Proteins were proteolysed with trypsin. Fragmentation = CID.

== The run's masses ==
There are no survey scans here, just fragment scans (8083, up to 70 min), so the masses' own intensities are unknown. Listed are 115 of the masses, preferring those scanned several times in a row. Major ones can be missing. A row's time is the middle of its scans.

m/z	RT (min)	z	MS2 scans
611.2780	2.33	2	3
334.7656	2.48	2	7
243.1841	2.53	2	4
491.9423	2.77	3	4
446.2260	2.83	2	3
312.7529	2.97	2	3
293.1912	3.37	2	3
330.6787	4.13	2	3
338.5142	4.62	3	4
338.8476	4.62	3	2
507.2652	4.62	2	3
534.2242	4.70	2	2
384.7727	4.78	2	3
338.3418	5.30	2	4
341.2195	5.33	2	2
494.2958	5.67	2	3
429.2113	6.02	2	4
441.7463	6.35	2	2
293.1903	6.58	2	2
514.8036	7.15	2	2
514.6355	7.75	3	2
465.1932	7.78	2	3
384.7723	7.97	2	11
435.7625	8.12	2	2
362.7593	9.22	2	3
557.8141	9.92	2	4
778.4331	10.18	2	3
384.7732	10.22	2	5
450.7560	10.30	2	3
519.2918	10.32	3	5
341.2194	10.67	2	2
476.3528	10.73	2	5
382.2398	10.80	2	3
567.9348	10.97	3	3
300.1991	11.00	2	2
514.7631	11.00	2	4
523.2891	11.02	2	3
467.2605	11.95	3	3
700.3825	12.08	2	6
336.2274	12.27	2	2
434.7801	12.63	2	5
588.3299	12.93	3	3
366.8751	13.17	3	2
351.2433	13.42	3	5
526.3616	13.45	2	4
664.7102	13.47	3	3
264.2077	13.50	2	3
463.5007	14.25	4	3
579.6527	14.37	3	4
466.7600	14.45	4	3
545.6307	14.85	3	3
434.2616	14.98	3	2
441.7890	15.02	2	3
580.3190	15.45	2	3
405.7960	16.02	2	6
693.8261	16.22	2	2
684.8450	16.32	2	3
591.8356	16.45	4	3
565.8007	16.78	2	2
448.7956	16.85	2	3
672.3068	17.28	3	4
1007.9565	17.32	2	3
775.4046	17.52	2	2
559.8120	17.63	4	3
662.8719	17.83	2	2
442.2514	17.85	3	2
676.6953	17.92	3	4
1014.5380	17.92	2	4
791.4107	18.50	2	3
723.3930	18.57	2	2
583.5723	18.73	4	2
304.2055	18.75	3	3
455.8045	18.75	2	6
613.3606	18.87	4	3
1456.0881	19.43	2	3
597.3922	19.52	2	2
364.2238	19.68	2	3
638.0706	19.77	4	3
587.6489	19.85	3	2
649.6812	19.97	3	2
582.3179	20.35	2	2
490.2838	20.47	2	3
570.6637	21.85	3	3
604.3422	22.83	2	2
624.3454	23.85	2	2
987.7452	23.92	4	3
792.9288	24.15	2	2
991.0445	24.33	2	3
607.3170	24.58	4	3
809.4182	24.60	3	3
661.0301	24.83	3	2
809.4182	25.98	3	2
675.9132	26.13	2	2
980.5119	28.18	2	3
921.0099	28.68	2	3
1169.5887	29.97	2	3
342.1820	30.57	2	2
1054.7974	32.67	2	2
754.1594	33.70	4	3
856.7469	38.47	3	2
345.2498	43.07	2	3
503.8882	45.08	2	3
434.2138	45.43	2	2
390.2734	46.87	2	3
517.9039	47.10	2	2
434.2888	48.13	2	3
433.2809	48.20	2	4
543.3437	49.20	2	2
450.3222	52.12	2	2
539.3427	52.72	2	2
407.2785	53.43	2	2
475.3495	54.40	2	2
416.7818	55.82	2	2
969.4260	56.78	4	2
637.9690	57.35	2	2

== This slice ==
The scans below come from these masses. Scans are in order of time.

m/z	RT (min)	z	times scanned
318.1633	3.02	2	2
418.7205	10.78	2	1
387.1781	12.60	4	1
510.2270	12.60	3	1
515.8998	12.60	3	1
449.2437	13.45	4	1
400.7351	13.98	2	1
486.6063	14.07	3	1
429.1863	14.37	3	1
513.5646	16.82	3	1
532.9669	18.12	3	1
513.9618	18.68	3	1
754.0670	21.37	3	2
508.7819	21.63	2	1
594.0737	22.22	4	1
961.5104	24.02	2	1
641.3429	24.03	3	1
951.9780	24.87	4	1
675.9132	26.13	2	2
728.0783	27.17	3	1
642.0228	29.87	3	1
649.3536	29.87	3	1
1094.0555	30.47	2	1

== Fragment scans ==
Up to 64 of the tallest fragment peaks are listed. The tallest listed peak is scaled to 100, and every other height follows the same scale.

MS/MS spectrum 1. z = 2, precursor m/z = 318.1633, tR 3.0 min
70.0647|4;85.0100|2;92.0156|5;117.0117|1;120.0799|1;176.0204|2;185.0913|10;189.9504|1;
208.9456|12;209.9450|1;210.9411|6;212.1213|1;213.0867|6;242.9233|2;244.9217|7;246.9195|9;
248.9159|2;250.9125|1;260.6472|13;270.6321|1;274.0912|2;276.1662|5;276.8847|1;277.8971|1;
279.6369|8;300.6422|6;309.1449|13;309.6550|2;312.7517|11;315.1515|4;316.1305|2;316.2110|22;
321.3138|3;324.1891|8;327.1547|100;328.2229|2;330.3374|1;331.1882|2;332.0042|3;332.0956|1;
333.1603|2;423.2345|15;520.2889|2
Proposed sequence: unidentified

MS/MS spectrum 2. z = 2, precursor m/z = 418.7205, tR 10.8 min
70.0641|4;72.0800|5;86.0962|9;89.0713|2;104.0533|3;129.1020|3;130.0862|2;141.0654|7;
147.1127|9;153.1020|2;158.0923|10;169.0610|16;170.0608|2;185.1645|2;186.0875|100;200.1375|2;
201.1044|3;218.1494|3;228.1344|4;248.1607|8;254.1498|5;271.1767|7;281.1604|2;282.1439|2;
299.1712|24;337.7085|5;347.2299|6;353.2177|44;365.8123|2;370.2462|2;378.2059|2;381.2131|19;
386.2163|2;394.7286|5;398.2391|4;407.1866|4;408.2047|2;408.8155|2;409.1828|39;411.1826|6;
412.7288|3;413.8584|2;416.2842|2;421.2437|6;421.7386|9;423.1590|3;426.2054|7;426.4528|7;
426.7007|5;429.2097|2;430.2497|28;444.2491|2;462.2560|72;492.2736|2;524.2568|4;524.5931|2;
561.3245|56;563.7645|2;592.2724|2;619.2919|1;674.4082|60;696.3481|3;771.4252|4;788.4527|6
Proposed sequence: unknown

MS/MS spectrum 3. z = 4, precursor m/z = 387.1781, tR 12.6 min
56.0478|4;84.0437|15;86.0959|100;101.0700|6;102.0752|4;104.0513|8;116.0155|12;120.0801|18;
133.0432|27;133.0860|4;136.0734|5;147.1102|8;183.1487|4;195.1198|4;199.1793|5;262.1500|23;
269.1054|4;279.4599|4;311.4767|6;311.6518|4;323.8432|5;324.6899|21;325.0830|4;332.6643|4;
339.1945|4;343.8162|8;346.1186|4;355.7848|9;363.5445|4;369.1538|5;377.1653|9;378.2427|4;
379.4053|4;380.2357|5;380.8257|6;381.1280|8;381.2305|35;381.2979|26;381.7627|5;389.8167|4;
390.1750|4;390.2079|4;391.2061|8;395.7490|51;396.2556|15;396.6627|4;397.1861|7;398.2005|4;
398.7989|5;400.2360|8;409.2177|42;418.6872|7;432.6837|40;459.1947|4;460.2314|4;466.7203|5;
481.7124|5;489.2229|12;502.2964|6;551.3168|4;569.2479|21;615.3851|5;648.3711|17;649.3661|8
Proposed sequence: MHHIGC(+57.02)QLC(+57.02)FSR (probable, 90%)
What each peak is:
262.1500,y2
409.2177,y3
569.2479,y4
269.1054,b2
432.6837,b7 2+
489.2229,b8 2+
391.2061,y3-H2O
332.6643,y5-H2O 2+
397.1861,y6-NH3 2+
346.1186,int GC(+57.02)Q
84.0437,Q-NH3 immonium
86.0959,L/I immonium
101.0700,Q immonium
104.0513,M immonium
120.0801,F immonium
133.0432,C(cam) immonium

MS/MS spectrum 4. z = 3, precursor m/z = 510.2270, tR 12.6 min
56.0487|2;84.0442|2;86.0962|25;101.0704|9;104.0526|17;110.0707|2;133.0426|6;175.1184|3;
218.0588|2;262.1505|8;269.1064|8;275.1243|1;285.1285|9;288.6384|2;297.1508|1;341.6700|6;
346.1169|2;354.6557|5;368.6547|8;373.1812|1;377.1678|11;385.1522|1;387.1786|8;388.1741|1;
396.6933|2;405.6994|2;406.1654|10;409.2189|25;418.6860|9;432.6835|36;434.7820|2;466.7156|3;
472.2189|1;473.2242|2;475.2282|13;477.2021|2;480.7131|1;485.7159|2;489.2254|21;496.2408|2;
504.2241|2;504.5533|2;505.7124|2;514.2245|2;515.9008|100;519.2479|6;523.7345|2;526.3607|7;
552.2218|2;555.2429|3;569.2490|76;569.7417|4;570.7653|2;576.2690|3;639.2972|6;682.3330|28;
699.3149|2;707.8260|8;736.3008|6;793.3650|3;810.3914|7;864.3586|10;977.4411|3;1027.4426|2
Relative to scan 3, the neutral mass is about 17.02 Da lighter. Shared peaks include scan 3's b2, y2, y3 and y4. Shifted by that mass, divided by the ion's charge: scan 3's b8 2+ to 480.7131.
Proposed sequence: MHHIGC(+57.02)Q(-17.03)LC(+57.02)FSR (favoured, 75%)
What each peak is:
175.1184,y1
262.1505,y2
409.2189,y3
569.2490,y4
285.1285,y4 2+
682.3330,y5
341.6700,y5 2+
793.3650,y6
477.2021,y7 2+
505.7124,y8 2+
699.3149,y11 2+
269.1064,b2
406.1654,b3
519.2479,b4
576.2690,b5
288.6384,b5 2+
736.3008,b6
368.6547,b6 2+
480.7131,b8 2+
552.2218,y4-NH3
504.2241,parent-H2O 3+
504.5533,parent-NH3 3+
218.0588,int GC(+57.02)
275.1243,int HH
385.1522,int C(+57.02)Q(-17.03)L
86.0962,L/I immonium
104.0526,M immonium
110.0707,H immonium
133.0426,C(cam) immonium

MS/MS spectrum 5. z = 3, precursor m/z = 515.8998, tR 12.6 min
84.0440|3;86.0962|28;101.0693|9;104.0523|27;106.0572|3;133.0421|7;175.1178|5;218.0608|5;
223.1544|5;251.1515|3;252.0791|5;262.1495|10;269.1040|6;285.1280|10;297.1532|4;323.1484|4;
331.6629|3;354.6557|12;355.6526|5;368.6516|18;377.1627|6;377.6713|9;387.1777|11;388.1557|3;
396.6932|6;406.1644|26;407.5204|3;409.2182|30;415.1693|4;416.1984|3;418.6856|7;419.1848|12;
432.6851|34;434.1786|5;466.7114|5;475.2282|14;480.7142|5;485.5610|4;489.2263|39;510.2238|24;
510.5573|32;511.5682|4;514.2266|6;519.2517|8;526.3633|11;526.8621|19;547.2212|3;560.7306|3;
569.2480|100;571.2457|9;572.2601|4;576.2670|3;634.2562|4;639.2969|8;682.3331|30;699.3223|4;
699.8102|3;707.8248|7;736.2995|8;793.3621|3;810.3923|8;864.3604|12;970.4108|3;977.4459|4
The same neutral mass as scan 3, at another charge and at about the same time. Shared peaks include that scan's b2, b7 2+, b8 2+, y2, y3 and y4.
Proposed sequence: MHHIGC(+57.02)QLC(+57.02)FSR (secure, 99%)
What each peak is:
175.1178,y1
262.1495,y2
409.2182,y3
569.2480,y4
285.1280,y4 2+
682.3331,y5
810.3923,y6
970.4108,y7
514.2266,y8 2+
639.2969,y10 2+
707.8248,y11 2+
269.1040,b2
406.1644,b3
519.2517,b4
576.2670,b5
736.2995,b6
368.6516,b6 2+
864.3604,b7
432.6851,b7 2+
977.4459,b8
489.2263,b8 2+
793.3621,y6-NH3
396.6932,y6-H2O 2+
699.3223,y11-NH3 2+
388.1557,b3-H2O
480.7142,b8-NH3 2+
560.7306,b9-NH3 2+
634.2562,b10-NH3 2+
510.2238,parent-NH3 3+
218.0608,int GC(+57.02)
223.1544,int HI-CO
251.1515,int HI
84.0440,Q-NH3 immonium
86.0962,L/I immonium
101.0693,Q immonium
104.0523,M immonium
133.0421,C(cam) immonium
510.5573,parent-NH3 3+ isotope

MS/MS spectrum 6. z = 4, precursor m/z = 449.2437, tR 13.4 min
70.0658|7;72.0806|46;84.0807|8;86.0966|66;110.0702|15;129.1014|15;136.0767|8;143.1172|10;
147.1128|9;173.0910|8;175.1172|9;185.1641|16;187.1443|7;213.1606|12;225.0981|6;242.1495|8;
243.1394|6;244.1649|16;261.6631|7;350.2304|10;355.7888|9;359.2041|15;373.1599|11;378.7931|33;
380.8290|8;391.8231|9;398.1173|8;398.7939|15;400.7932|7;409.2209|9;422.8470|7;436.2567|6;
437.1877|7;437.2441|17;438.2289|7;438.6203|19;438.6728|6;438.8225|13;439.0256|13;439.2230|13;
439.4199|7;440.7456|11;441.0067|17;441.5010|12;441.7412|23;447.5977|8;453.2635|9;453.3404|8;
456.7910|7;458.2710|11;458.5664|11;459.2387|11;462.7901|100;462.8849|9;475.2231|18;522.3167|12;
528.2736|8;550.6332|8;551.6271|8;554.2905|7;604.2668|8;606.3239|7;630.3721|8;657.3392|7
Proposed sequence: VLGDAGHKVTVLEADNR (probable, 90%)
What each peak is:
175.1172,y1
475.2231,y4
604.2668,y5
459.2387,y8 2+
213.1606,b2
438.2289,b5-H2O
185.1641,a2
72.0806,V immonium
84.0807,K-NH3 immonium
86.0966,L/I immonium
110.0702,H immonium

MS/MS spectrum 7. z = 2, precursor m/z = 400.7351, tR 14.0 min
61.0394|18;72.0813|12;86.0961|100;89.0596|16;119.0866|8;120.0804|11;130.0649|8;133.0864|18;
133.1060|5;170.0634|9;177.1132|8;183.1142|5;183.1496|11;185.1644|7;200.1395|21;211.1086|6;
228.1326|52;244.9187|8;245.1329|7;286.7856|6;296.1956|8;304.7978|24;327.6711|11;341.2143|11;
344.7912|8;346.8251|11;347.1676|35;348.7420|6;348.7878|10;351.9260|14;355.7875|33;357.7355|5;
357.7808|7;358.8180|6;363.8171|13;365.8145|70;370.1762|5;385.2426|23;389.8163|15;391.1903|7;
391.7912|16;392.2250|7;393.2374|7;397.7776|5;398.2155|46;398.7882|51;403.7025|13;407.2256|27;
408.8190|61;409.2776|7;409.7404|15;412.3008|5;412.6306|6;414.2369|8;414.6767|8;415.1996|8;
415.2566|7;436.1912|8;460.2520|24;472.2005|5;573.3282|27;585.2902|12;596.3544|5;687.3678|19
Proposed sequence: LNLIGDR (favoured, 80%); VGALLGDR (outside chance, 5%)
More than one sequence is compatible with the scan.
What each peak is under the best match:
347.1676,y3
460.2520,y4
573.3282,y5
687.3678,y6
228.1326,b2
341.2143,b3
211.1086,b2-NH3
200.1395,a2
392.2250,parent-NH3 2+
86.0961,L/I immonium

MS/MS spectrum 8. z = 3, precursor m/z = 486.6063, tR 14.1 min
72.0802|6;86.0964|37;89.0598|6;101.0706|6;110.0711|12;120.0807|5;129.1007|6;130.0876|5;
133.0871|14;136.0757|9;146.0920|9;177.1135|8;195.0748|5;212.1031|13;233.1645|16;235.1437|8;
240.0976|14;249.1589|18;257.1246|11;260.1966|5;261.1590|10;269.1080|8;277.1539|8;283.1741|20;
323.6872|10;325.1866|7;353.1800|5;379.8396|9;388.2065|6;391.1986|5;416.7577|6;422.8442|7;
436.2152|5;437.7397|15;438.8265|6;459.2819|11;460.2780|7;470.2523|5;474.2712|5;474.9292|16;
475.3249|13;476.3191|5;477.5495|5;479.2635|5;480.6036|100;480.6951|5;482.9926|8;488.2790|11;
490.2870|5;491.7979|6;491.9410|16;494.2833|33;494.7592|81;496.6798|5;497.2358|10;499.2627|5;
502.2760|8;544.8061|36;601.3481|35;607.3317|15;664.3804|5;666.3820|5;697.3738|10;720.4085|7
Proposed sequence: QQLTLVEVRSER (secure, 99%)
What each peak is:
323.6872,y5 2+
388.2065,y6 2+
437.7397,y7 2+
494.2833,y8 2+
544.8061,y9 2+
601.3481,y10 2+
257.1246,b2
240.0976,b2-NH3
353.1800,b3-NH3
666.3820,b6-NH3
101.0706,a1
480.6036,parent-H2O 3+
72.0802,V immonium
86.0964,L/I immonium

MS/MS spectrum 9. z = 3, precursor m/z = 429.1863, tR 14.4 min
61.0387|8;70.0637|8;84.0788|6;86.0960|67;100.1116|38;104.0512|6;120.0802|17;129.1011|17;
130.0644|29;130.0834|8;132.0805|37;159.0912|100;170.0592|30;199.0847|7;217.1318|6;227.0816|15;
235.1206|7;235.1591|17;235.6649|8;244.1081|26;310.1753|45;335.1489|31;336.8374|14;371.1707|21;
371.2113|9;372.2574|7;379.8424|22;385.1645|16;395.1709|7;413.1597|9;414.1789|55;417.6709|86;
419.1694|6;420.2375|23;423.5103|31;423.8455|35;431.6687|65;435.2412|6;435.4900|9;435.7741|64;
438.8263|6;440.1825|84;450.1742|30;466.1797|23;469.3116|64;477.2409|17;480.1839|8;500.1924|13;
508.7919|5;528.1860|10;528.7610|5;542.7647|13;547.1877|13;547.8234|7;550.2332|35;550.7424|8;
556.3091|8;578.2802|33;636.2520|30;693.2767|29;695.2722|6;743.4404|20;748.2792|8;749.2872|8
Proposed sequence: WGWDC(+57.02)RDYK (secure, 98%)
What each peak is:
310.1753,y2
371.1707,y5 2+
550.2332,y8 2+
244.1081,b2
129.1011,y1-H2O
480.1839,b7-NH3 2+
423.5103,parent-NH3 3+
159.0912,W immonium
423.8455,parent-NH3 3+ isotope

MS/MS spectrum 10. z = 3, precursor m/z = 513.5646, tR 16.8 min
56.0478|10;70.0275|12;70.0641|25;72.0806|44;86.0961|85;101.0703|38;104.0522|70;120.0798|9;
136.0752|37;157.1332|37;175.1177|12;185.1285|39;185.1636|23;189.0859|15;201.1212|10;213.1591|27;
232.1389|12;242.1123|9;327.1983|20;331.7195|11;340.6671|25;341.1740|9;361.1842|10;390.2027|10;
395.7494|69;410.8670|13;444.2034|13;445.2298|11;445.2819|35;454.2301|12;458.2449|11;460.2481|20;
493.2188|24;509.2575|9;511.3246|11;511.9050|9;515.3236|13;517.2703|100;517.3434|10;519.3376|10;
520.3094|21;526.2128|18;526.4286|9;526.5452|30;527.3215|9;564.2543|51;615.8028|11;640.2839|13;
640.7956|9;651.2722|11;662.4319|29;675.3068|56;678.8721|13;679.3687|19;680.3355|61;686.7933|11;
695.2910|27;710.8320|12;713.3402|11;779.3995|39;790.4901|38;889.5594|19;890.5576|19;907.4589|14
Proposed sequence: STAPDLQMMASAC(+57.02)R (secure, 99%)
What each peak is:
175.1177,y1
493.2188,y4
564.2543,y5
695.2910,y6
640.2839,y11 2+
189.0859,b2
713.3402,b7
242.1123,b3-H2O
454.2301,int PDLQ
70.0641,P immonium
86.0961,L/I immonium
101.0703,Q immonium
104.0522,M immonium

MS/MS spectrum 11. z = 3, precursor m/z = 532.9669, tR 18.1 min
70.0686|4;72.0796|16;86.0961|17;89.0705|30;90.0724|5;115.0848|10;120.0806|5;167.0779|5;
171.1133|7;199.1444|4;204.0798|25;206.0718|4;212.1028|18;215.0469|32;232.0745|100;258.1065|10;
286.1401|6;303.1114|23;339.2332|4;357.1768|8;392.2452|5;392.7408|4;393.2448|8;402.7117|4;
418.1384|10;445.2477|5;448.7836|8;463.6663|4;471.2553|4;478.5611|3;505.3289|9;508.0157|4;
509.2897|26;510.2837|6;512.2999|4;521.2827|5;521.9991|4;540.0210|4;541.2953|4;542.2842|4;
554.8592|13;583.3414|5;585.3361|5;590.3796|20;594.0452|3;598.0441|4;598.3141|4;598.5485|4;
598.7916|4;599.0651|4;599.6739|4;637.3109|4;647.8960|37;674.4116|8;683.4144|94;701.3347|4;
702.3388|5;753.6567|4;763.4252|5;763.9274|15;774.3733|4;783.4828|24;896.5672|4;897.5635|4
Proposed sequence: AC(+57.02)ADAVILPLKAQAR (secure, 99%)
What each peak is:
445.2477,y4
783.4828,y7
392.2452,y7 2+
896.5672,y8
448.7836,y8 2+
505.3289,y9 2+
554.8592,y10 2+
590.3796,y11 2+
647.8960,y12 2+
683.4144,y13 2+
763.4252,y14 2+
509.2897,y14 3+
232.0745,b2
303.1114,b3
418.1384,b4
701.3347,b7
674.4116,y13-H2O 2+
204.0798,a2
171.1133,int AV
258.1065,int ADA
286.1401,int DAV
357.1768,int ADAV
72.0796,V immonium
86.0961,L/I immonium
897.5635,y8 isotope

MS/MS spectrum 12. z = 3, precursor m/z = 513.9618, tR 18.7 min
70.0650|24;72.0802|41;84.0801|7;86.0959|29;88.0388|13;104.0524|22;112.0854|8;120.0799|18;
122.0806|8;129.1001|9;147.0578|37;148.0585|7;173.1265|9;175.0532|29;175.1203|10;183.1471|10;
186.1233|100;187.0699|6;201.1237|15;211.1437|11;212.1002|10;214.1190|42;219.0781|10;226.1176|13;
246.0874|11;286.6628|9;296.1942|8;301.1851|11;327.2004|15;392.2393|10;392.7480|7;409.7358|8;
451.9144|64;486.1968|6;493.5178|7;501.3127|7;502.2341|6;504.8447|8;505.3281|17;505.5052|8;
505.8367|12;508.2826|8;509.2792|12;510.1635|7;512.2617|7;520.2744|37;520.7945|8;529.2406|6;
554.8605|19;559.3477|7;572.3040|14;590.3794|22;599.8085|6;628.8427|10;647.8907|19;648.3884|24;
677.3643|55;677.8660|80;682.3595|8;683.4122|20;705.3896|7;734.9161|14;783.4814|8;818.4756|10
Compared with scan 11, this peptide measures about 57.02 Da lighter. Recurring here: scan 11's y7, y7 2+, y9 2+, y10 2+, y11 2+, y12 2+ and y13 2+. Shifted by that mass, divided by the ion's charge: that scan's b2 to 175.0532, y14 2+ to 734.9161.
Proposed sequence: ACADAVILPLKAQAR (secure, 99%)
What each peak is:
175.1203,y1
783.4814,y7
392.2393,y7 2+
505.3281,y9 2+
554.8605,y10 2+
590.3794,y11 2+
647.8907,y12 2+
683.4122,y13 2+
734.9161,y14 2+
175.0532,b2
246.0874,b3
147.0578,a2
508.2826,parent-NH3 3+
70.0650,P immonium
72.0802,V immonium
84.0801,K-NH3 immonium
86.0959,L/I immonium
88.0388,D immonium
112.0854,R-NH3 immonium
648.3884,y12 2+ isotope

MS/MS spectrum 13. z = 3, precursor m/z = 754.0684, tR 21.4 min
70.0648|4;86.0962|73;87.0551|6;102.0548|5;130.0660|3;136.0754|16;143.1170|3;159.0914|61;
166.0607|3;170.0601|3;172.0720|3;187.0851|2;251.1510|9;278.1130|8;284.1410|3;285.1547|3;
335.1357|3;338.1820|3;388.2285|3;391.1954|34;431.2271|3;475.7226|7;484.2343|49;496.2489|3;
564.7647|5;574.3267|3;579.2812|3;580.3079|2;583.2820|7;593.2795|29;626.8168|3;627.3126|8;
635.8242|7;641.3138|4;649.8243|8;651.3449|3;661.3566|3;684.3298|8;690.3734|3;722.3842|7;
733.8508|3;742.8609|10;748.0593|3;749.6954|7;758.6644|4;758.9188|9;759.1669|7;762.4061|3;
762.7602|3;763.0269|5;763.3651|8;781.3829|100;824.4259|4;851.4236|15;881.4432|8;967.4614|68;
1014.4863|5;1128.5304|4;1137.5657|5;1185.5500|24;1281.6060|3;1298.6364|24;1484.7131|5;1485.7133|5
Proposed sequence: QKNPVLQQVAC(+57.02)LGYSSVVNR (uncertain, 45%)
What each peak is:
388.2285,y3
574.3267,y5
661.3566,y6
824.4259,y7
881.4432,y8
690.3734,b12 2+
748.0593,parent-H2O 3+
70.0648,P immonium
86.0962,L/I immonium
87.0551,N immonium
136.0754,Y immonium

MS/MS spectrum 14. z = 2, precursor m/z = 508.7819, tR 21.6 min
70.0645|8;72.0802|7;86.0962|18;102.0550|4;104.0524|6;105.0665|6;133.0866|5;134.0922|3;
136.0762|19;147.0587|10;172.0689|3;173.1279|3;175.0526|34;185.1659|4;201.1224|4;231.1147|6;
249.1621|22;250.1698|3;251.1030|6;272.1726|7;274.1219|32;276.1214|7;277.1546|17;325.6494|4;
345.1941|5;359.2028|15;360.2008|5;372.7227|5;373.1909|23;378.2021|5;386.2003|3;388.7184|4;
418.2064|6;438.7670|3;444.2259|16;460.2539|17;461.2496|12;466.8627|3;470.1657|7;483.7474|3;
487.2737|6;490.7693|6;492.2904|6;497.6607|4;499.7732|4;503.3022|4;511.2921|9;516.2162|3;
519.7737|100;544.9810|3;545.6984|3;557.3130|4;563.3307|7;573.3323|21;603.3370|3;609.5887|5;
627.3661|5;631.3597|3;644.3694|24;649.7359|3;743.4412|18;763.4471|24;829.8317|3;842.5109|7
Proposed sequence: IC(+57.02)GILPSTR (probable, 85%)
What each peak is:
460.2539,y4
573.3323,y5
743.4412,y7
274.1219,b2
444.2259,b4
557.3130,b5
345.1941,y3-H2O
499.7732,parent-H2O 2+
70.0645,P immonium
86.0962,L/I immonium

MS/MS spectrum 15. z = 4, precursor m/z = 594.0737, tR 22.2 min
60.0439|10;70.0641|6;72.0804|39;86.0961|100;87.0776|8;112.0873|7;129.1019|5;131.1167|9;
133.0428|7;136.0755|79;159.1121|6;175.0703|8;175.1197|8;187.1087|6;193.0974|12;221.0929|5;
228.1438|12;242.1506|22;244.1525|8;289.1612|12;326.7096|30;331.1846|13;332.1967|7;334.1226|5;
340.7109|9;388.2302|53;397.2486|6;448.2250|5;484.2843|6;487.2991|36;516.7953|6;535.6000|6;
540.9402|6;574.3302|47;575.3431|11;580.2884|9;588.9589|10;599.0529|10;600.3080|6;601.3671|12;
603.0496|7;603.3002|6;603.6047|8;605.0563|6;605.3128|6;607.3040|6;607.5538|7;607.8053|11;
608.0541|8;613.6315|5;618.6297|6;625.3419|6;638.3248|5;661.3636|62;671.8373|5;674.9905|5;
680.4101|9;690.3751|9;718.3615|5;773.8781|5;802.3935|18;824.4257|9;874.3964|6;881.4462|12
Proposed sequence: IQKNPVLQQVAC(+57.02)LGYSSVVNR (secure, 99%)
What each peak is:
175.1197,y1
289.1612,y2
388.2302,y3
487.2991,y4
244.1525,y4 2+
574.3302,y5
661.3636,y6
331.1846,y6 2+
824.4257,y7
881.4462,y8
242.1506,b2
484.2843,b4
680.4101,b6
340.7109,b6 2+
397.2486,b7 2+
690.3751,b12 2+
718.3615,y13-NH3 2+
332.1967,b6-NH3 2+
516.7953,b9-NH3 2+
159.1121,int SV-CO
175.0703,int SS
187.1087,int SV
193.0974,int GY-CO
221.0929,int GY
60.0439,S immonium
70.0641,P immonium
72.0804,V immonium
86.0961,L/I immonium
112.0873,R-NH3 immonium
133.0428,C(cam) immonium
136.0755,Y immonium

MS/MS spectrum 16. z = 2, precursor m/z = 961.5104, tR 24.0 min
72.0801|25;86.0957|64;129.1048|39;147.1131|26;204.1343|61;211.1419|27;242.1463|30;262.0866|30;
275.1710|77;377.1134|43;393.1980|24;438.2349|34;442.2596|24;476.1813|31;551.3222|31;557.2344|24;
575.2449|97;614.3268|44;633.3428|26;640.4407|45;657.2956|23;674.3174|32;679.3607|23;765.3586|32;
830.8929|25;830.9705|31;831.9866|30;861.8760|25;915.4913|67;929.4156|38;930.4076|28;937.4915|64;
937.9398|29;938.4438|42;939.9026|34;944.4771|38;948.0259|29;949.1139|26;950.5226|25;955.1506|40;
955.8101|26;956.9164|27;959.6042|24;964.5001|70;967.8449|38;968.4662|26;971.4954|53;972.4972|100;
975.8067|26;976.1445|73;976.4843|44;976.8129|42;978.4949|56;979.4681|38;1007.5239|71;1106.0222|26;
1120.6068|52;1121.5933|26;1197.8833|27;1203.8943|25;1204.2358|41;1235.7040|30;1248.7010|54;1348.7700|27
Proposed sequence: TC(+57.02)DVVVKLPDMILYQK (secure, 99%)
What each peak is:
147.1131,y1
275.1710,y2
438.2349,y3
551.3222,y4
1007.5239,y8
1120.6068,y9
1248.7010,y10
830.9705,y14 2+
262.0866,b2
377.1134,b3
476.1813,b4
575.2449,b5
674.3174,b6
915.4913,b8
557.2344,b5-H2O
72.0801,V immonium
86.0957,L/I immonium

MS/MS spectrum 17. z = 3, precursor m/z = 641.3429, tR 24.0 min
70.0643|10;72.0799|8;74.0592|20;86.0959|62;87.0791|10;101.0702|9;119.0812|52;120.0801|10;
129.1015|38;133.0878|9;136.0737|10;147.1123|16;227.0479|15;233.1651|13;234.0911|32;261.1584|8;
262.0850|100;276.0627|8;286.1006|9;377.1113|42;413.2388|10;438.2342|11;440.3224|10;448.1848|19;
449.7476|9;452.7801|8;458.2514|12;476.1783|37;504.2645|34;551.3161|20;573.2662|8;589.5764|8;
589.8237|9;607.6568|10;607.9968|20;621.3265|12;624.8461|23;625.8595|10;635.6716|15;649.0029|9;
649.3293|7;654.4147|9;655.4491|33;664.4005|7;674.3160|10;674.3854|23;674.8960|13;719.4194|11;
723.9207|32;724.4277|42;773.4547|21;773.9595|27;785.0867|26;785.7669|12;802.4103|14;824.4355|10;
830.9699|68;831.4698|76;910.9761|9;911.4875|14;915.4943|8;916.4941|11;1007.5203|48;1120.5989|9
The same neutral mass as scan 16, at another charge and at about the same time. Recurring here: scan 16's b6, b8, y1, y3, y4, y8, y9 and y14 2+.
Proposed sequence: TC(+57.02)DVVVKLPDMILYQK (secure, 99%)
What each peak is:
147.1123,y1
74.0592,y1 2+
438.2342,y3
551.3161,y4
664.4005,y5
1007.5203,y8
504.2645,y8 2+
1120.5989,y9
624.8461,y10 2+
674.3854,y11 2+
723.9207,y12 2+
773.4547,y13 2+
830.9699,y14 2+
910.9761,y15 2+
607.6568,y15 3+
262.0850,b2
377.1113,b3
476.1783,b4
674.3160,b6
802.4103,b7
915.4943,b8
458.2514,b8 2+
129.1015,y1-H2O
234.0911,a2
448.1848,a4
635.6716,parent-NH3 3+
276.0627,int C(+57.02)D
413.2388,int DVVV
440.3224,int VVKL
70.0643,P immonium
72.0799,V immonium
86.0959,L/I immonium
101.0702,Q immonium
136.0737,Y immonium
607.9968,y15 3+ isotope
724.4277,y12 2+ isotope
773.9595,y13 2+ isotope
831.4698,y14 2+ isotope

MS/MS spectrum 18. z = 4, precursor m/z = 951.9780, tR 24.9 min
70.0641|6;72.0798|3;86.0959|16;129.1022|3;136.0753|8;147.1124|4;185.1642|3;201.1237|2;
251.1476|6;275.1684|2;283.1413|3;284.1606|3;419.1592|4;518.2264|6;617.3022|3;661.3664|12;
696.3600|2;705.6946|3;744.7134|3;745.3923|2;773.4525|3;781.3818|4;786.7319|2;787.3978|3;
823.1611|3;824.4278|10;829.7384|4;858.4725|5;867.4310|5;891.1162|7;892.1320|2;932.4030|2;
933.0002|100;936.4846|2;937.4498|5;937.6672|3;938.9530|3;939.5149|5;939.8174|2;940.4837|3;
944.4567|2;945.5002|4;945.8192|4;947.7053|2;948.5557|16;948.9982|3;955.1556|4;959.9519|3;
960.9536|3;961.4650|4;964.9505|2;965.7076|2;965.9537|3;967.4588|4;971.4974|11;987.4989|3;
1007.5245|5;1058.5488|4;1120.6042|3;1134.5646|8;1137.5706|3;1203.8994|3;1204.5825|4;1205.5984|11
Proposed sequence: LHSMKEGIHAQ(+0.98)QKEPMIGVNQELAYFYPELFR (outside chance, 35%); LHSMKEGIHAQQKEPMIGVN(+0.98)QELAYFYPELFR (outside chance, 10%); LHSMKEGIHAQQ(+0.98)KEPMIGVNQELAYFYPELFR (outside chance, 5%)
These differ only in where the modification sits.
What each peak is under the best match:
661.3664,y5
824.4278,y6
971.4974,y7
1134.5646,y8
1205.5984,y9
251.1476,b2
617.3022,b11 2+
745.3923,b13 2+
1058.5488,b19 2+
786.7319,b21 3+
829.7384,b22 3+
867.4310,b23 3+
891.1162,b24 3+
947.7053,parent-NH3 4+
70.0641,P immonium
72.0798,V immonium
86.0959,L/I immonium
136.0753,Y immonium

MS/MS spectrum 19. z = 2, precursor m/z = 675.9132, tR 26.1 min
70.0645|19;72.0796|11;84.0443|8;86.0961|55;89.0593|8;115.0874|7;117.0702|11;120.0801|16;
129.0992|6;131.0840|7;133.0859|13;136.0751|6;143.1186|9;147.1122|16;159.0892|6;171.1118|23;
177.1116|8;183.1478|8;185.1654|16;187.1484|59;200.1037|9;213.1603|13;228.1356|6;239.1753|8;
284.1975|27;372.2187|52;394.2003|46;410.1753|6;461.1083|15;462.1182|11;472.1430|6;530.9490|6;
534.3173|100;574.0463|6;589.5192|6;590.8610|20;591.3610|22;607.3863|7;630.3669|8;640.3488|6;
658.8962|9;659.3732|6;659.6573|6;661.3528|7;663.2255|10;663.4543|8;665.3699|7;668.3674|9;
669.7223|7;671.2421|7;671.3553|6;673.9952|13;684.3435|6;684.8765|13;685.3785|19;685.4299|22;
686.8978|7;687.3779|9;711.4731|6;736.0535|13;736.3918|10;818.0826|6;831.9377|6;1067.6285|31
Proposed sequence: AVLPQMPLQLIK (outside chance, 35%)
What each peak is:
147.1122,y1
711.4731,y6
1067.6285,y9
534.3173,y9 2+
590.8610,y10 2+
171.1118,b2
284.1975,b3
640.3488,b6
143.1186,a2
70.0645,P immonium
72.0796,V immonium
84.0443,Q-NH3 immonium
86.0961,L/I immonium
591.3610,y10 2+ isotope

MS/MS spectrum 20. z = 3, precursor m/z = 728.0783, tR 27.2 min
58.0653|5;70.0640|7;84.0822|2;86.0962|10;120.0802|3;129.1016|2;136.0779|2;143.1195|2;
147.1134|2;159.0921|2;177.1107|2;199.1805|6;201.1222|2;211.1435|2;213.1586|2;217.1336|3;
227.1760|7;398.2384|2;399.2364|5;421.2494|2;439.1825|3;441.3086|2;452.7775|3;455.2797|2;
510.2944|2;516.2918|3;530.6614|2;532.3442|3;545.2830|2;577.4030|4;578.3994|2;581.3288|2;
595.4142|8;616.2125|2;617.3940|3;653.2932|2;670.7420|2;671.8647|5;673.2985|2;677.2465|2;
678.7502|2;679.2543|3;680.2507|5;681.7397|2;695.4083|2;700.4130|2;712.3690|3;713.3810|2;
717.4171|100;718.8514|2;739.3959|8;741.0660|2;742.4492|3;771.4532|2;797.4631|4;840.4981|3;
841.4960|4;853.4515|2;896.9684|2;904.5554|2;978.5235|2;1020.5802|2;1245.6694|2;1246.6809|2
Proposed sequence: LLGWKELPPEDPLLSAYIK (probable, 90%)
What each peak is:
147.1134,y1
581.3288,y5
904.5554,y8
452.7775,y8 2+
510.2944,y9 2+
1245.6694,y11
671.8647,y12 2+
978.5235,y17 2+
227.1760,b2
840.4981,b7
129.1016,y1-H2O
199.1805,a2
439.1825,int PPED
70.0640,P immonium
84.0822,K-NH3 immonium
86.0962,L/I immonium
136.0779,Y immonium
159.0921,W immonium
1246.6809,y11 isotope

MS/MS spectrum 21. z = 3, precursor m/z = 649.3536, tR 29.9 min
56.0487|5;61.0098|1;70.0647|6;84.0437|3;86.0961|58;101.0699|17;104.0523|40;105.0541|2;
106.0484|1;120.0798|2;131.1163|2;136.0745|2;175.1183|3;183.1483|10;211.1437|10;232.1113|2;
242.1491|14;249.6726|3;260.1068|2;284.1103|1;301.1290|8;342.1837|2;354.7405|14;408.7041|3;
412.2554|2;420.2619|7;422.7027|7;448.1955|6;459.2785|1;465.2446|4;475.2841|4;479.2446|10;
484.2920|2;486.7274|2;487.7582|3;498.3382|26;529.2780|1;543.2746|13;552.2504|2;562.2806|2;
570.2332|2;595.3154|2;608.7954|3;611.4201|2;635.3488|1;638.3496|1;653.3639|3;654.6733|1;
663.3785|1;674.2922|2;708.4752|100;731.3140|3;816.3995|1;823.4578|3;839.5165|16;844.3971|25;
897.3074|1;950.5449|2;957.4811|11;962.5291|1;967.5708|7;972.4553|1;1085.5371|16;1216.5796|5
Proposed sequence: no confident match

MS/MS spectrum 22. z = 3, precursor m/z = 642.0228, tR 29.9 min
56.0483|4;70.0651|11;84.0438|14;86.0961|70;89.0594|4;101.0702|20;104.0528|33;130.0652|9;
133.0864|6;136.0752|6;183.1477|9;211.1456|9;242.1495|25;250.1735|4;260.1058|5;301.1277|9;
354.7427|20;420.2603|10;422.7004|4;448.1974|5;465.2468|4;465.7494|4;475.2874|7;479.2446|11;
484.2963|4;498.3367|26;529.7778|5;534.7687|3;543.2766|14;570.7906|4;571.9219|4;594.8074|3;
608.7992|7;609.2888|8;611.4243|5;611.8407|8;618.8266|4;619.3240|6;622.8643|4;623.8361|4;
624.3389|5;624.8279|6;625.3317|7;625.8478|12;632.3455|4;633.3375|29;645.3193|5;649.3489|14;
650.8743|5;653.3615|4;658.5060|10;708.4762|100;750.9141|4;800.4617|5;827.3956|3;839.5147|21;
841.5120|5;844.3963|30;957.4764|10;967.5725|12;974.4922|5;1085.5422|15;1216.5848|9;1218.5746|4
Proposed sequence: YHFPEGLLQMPIPLIR (secure, 99%)
What each peak is:
498.3367,y4
611.4243,y5
708.4762,y6
354.7427,y6 2+
839.5147,y7
420.2603,y7 2+
967.5725,y8
484.2963,y8 2+
301.1277,b2
448.1974,b3
844.3963,b7
422.7004,b7 2+
957.4764,b8
479.2446,b8 2+
1085.5422,b9
543.2766,b9 2+
1216.5848,b10
608.7992,b10 2+
534.7687,b9-NH3 2+
183.1477,int PI-CO
211.1456,int PI
242.1495,int LQ
260.1058,int QM
70.0651,P immonium
84.0438,E-H2O immonium
86.0961,L/I immonium
101.0702,Q immonium
104.0528,M immonium
136.0752,Y immonium

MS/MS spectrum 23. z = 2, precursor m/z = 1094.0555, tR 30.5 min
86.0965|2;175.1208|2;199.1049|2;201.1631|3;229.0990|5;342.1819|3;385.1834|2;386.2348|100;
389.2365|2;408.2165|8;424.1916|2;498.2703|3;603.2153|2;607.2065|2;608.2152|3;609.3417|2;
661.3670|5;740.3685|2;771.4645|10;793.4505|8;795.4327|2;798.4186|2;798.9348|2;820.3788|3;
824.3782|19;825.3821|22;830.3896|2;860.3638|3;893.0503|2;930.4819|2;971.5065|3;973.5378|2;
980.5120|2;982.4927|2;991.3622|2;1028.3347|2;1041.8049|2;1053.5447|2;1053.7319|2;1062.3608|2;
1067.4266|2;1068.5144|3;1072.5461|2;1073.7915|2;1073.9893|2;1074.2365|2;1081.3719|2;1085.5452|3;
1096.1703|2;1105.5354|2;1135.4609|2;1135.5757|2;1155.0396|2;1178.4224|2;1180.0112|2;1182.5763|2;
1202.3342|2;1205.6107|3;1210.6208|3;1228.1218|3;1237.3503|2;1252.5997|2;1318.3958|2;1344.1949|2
Proposed sequence: PMIGVNQELAYFYPELFR (probable, 85%)
What each peak is:
175.1208,y1
661.3670,y5
971.5065,y7
1205.6107,y9
229.0990,b2
342.1819,b3
498.2703,b5
740.3685,b7
982.4927,b9
1053.5447,b10
1085.5452,parent-NH3 2+
86.0965,L/I immonium

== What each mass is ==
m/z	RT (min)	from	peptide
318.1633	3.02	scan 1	unassigned
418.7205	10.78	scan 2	unassigned
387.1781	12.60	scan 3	MHHIGC(+57.02)QLC(+57.02)FSR
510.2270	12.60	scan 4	MHHIGC(+57.02)Q(-17.03)LC(+57.02)FSR (uncertain)
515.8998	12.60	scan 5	MHHIGC(+57.02)QLC(+57.02)FSR
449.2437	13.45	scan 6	VLGDAGHKVTVLEADNR
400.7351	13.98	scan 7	LNLIGDR (uncertain)
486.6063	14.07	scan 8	QQLTLVEVRSER
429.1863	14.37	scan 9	WGWDC(+57.02)RDYK
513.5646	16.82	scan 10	STAPDLQMMASAC(+57.02)R
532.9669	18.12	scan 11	AC(+57.02)ADAVILPLKAQAR
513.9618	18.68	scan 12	ACADAVILPLKAQAR
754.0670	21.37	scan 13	QKNPVLQQVAC(+57.02)LGYSSVVNR (only a guess)
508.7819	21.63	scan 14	IC(+57.02)GILPSTR
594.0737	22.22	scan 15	IQKNPVLQQVAC(+57.02)LGYSSVVNR
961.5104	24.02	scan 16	TC(+57.02)DVVVKLPDMILYQK
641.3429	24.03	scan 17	TC(+57.02)DVVVKLPDMILYQK
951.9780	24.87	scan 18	LHSMKEGIHAQ(+0.98)QKEPMIGVNQELAYFYPELFR (only a guess)
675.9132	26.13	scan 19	AVLPQMPLQLIK (only a guess)
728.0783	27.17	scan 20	LLGWKELPPEDPLLSAYIK
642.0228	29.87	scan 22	YHFPEGLLQMPIPLIR
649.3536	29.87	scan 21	unassigned
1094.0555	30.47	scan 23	PMIGVNQELAYFYPELFR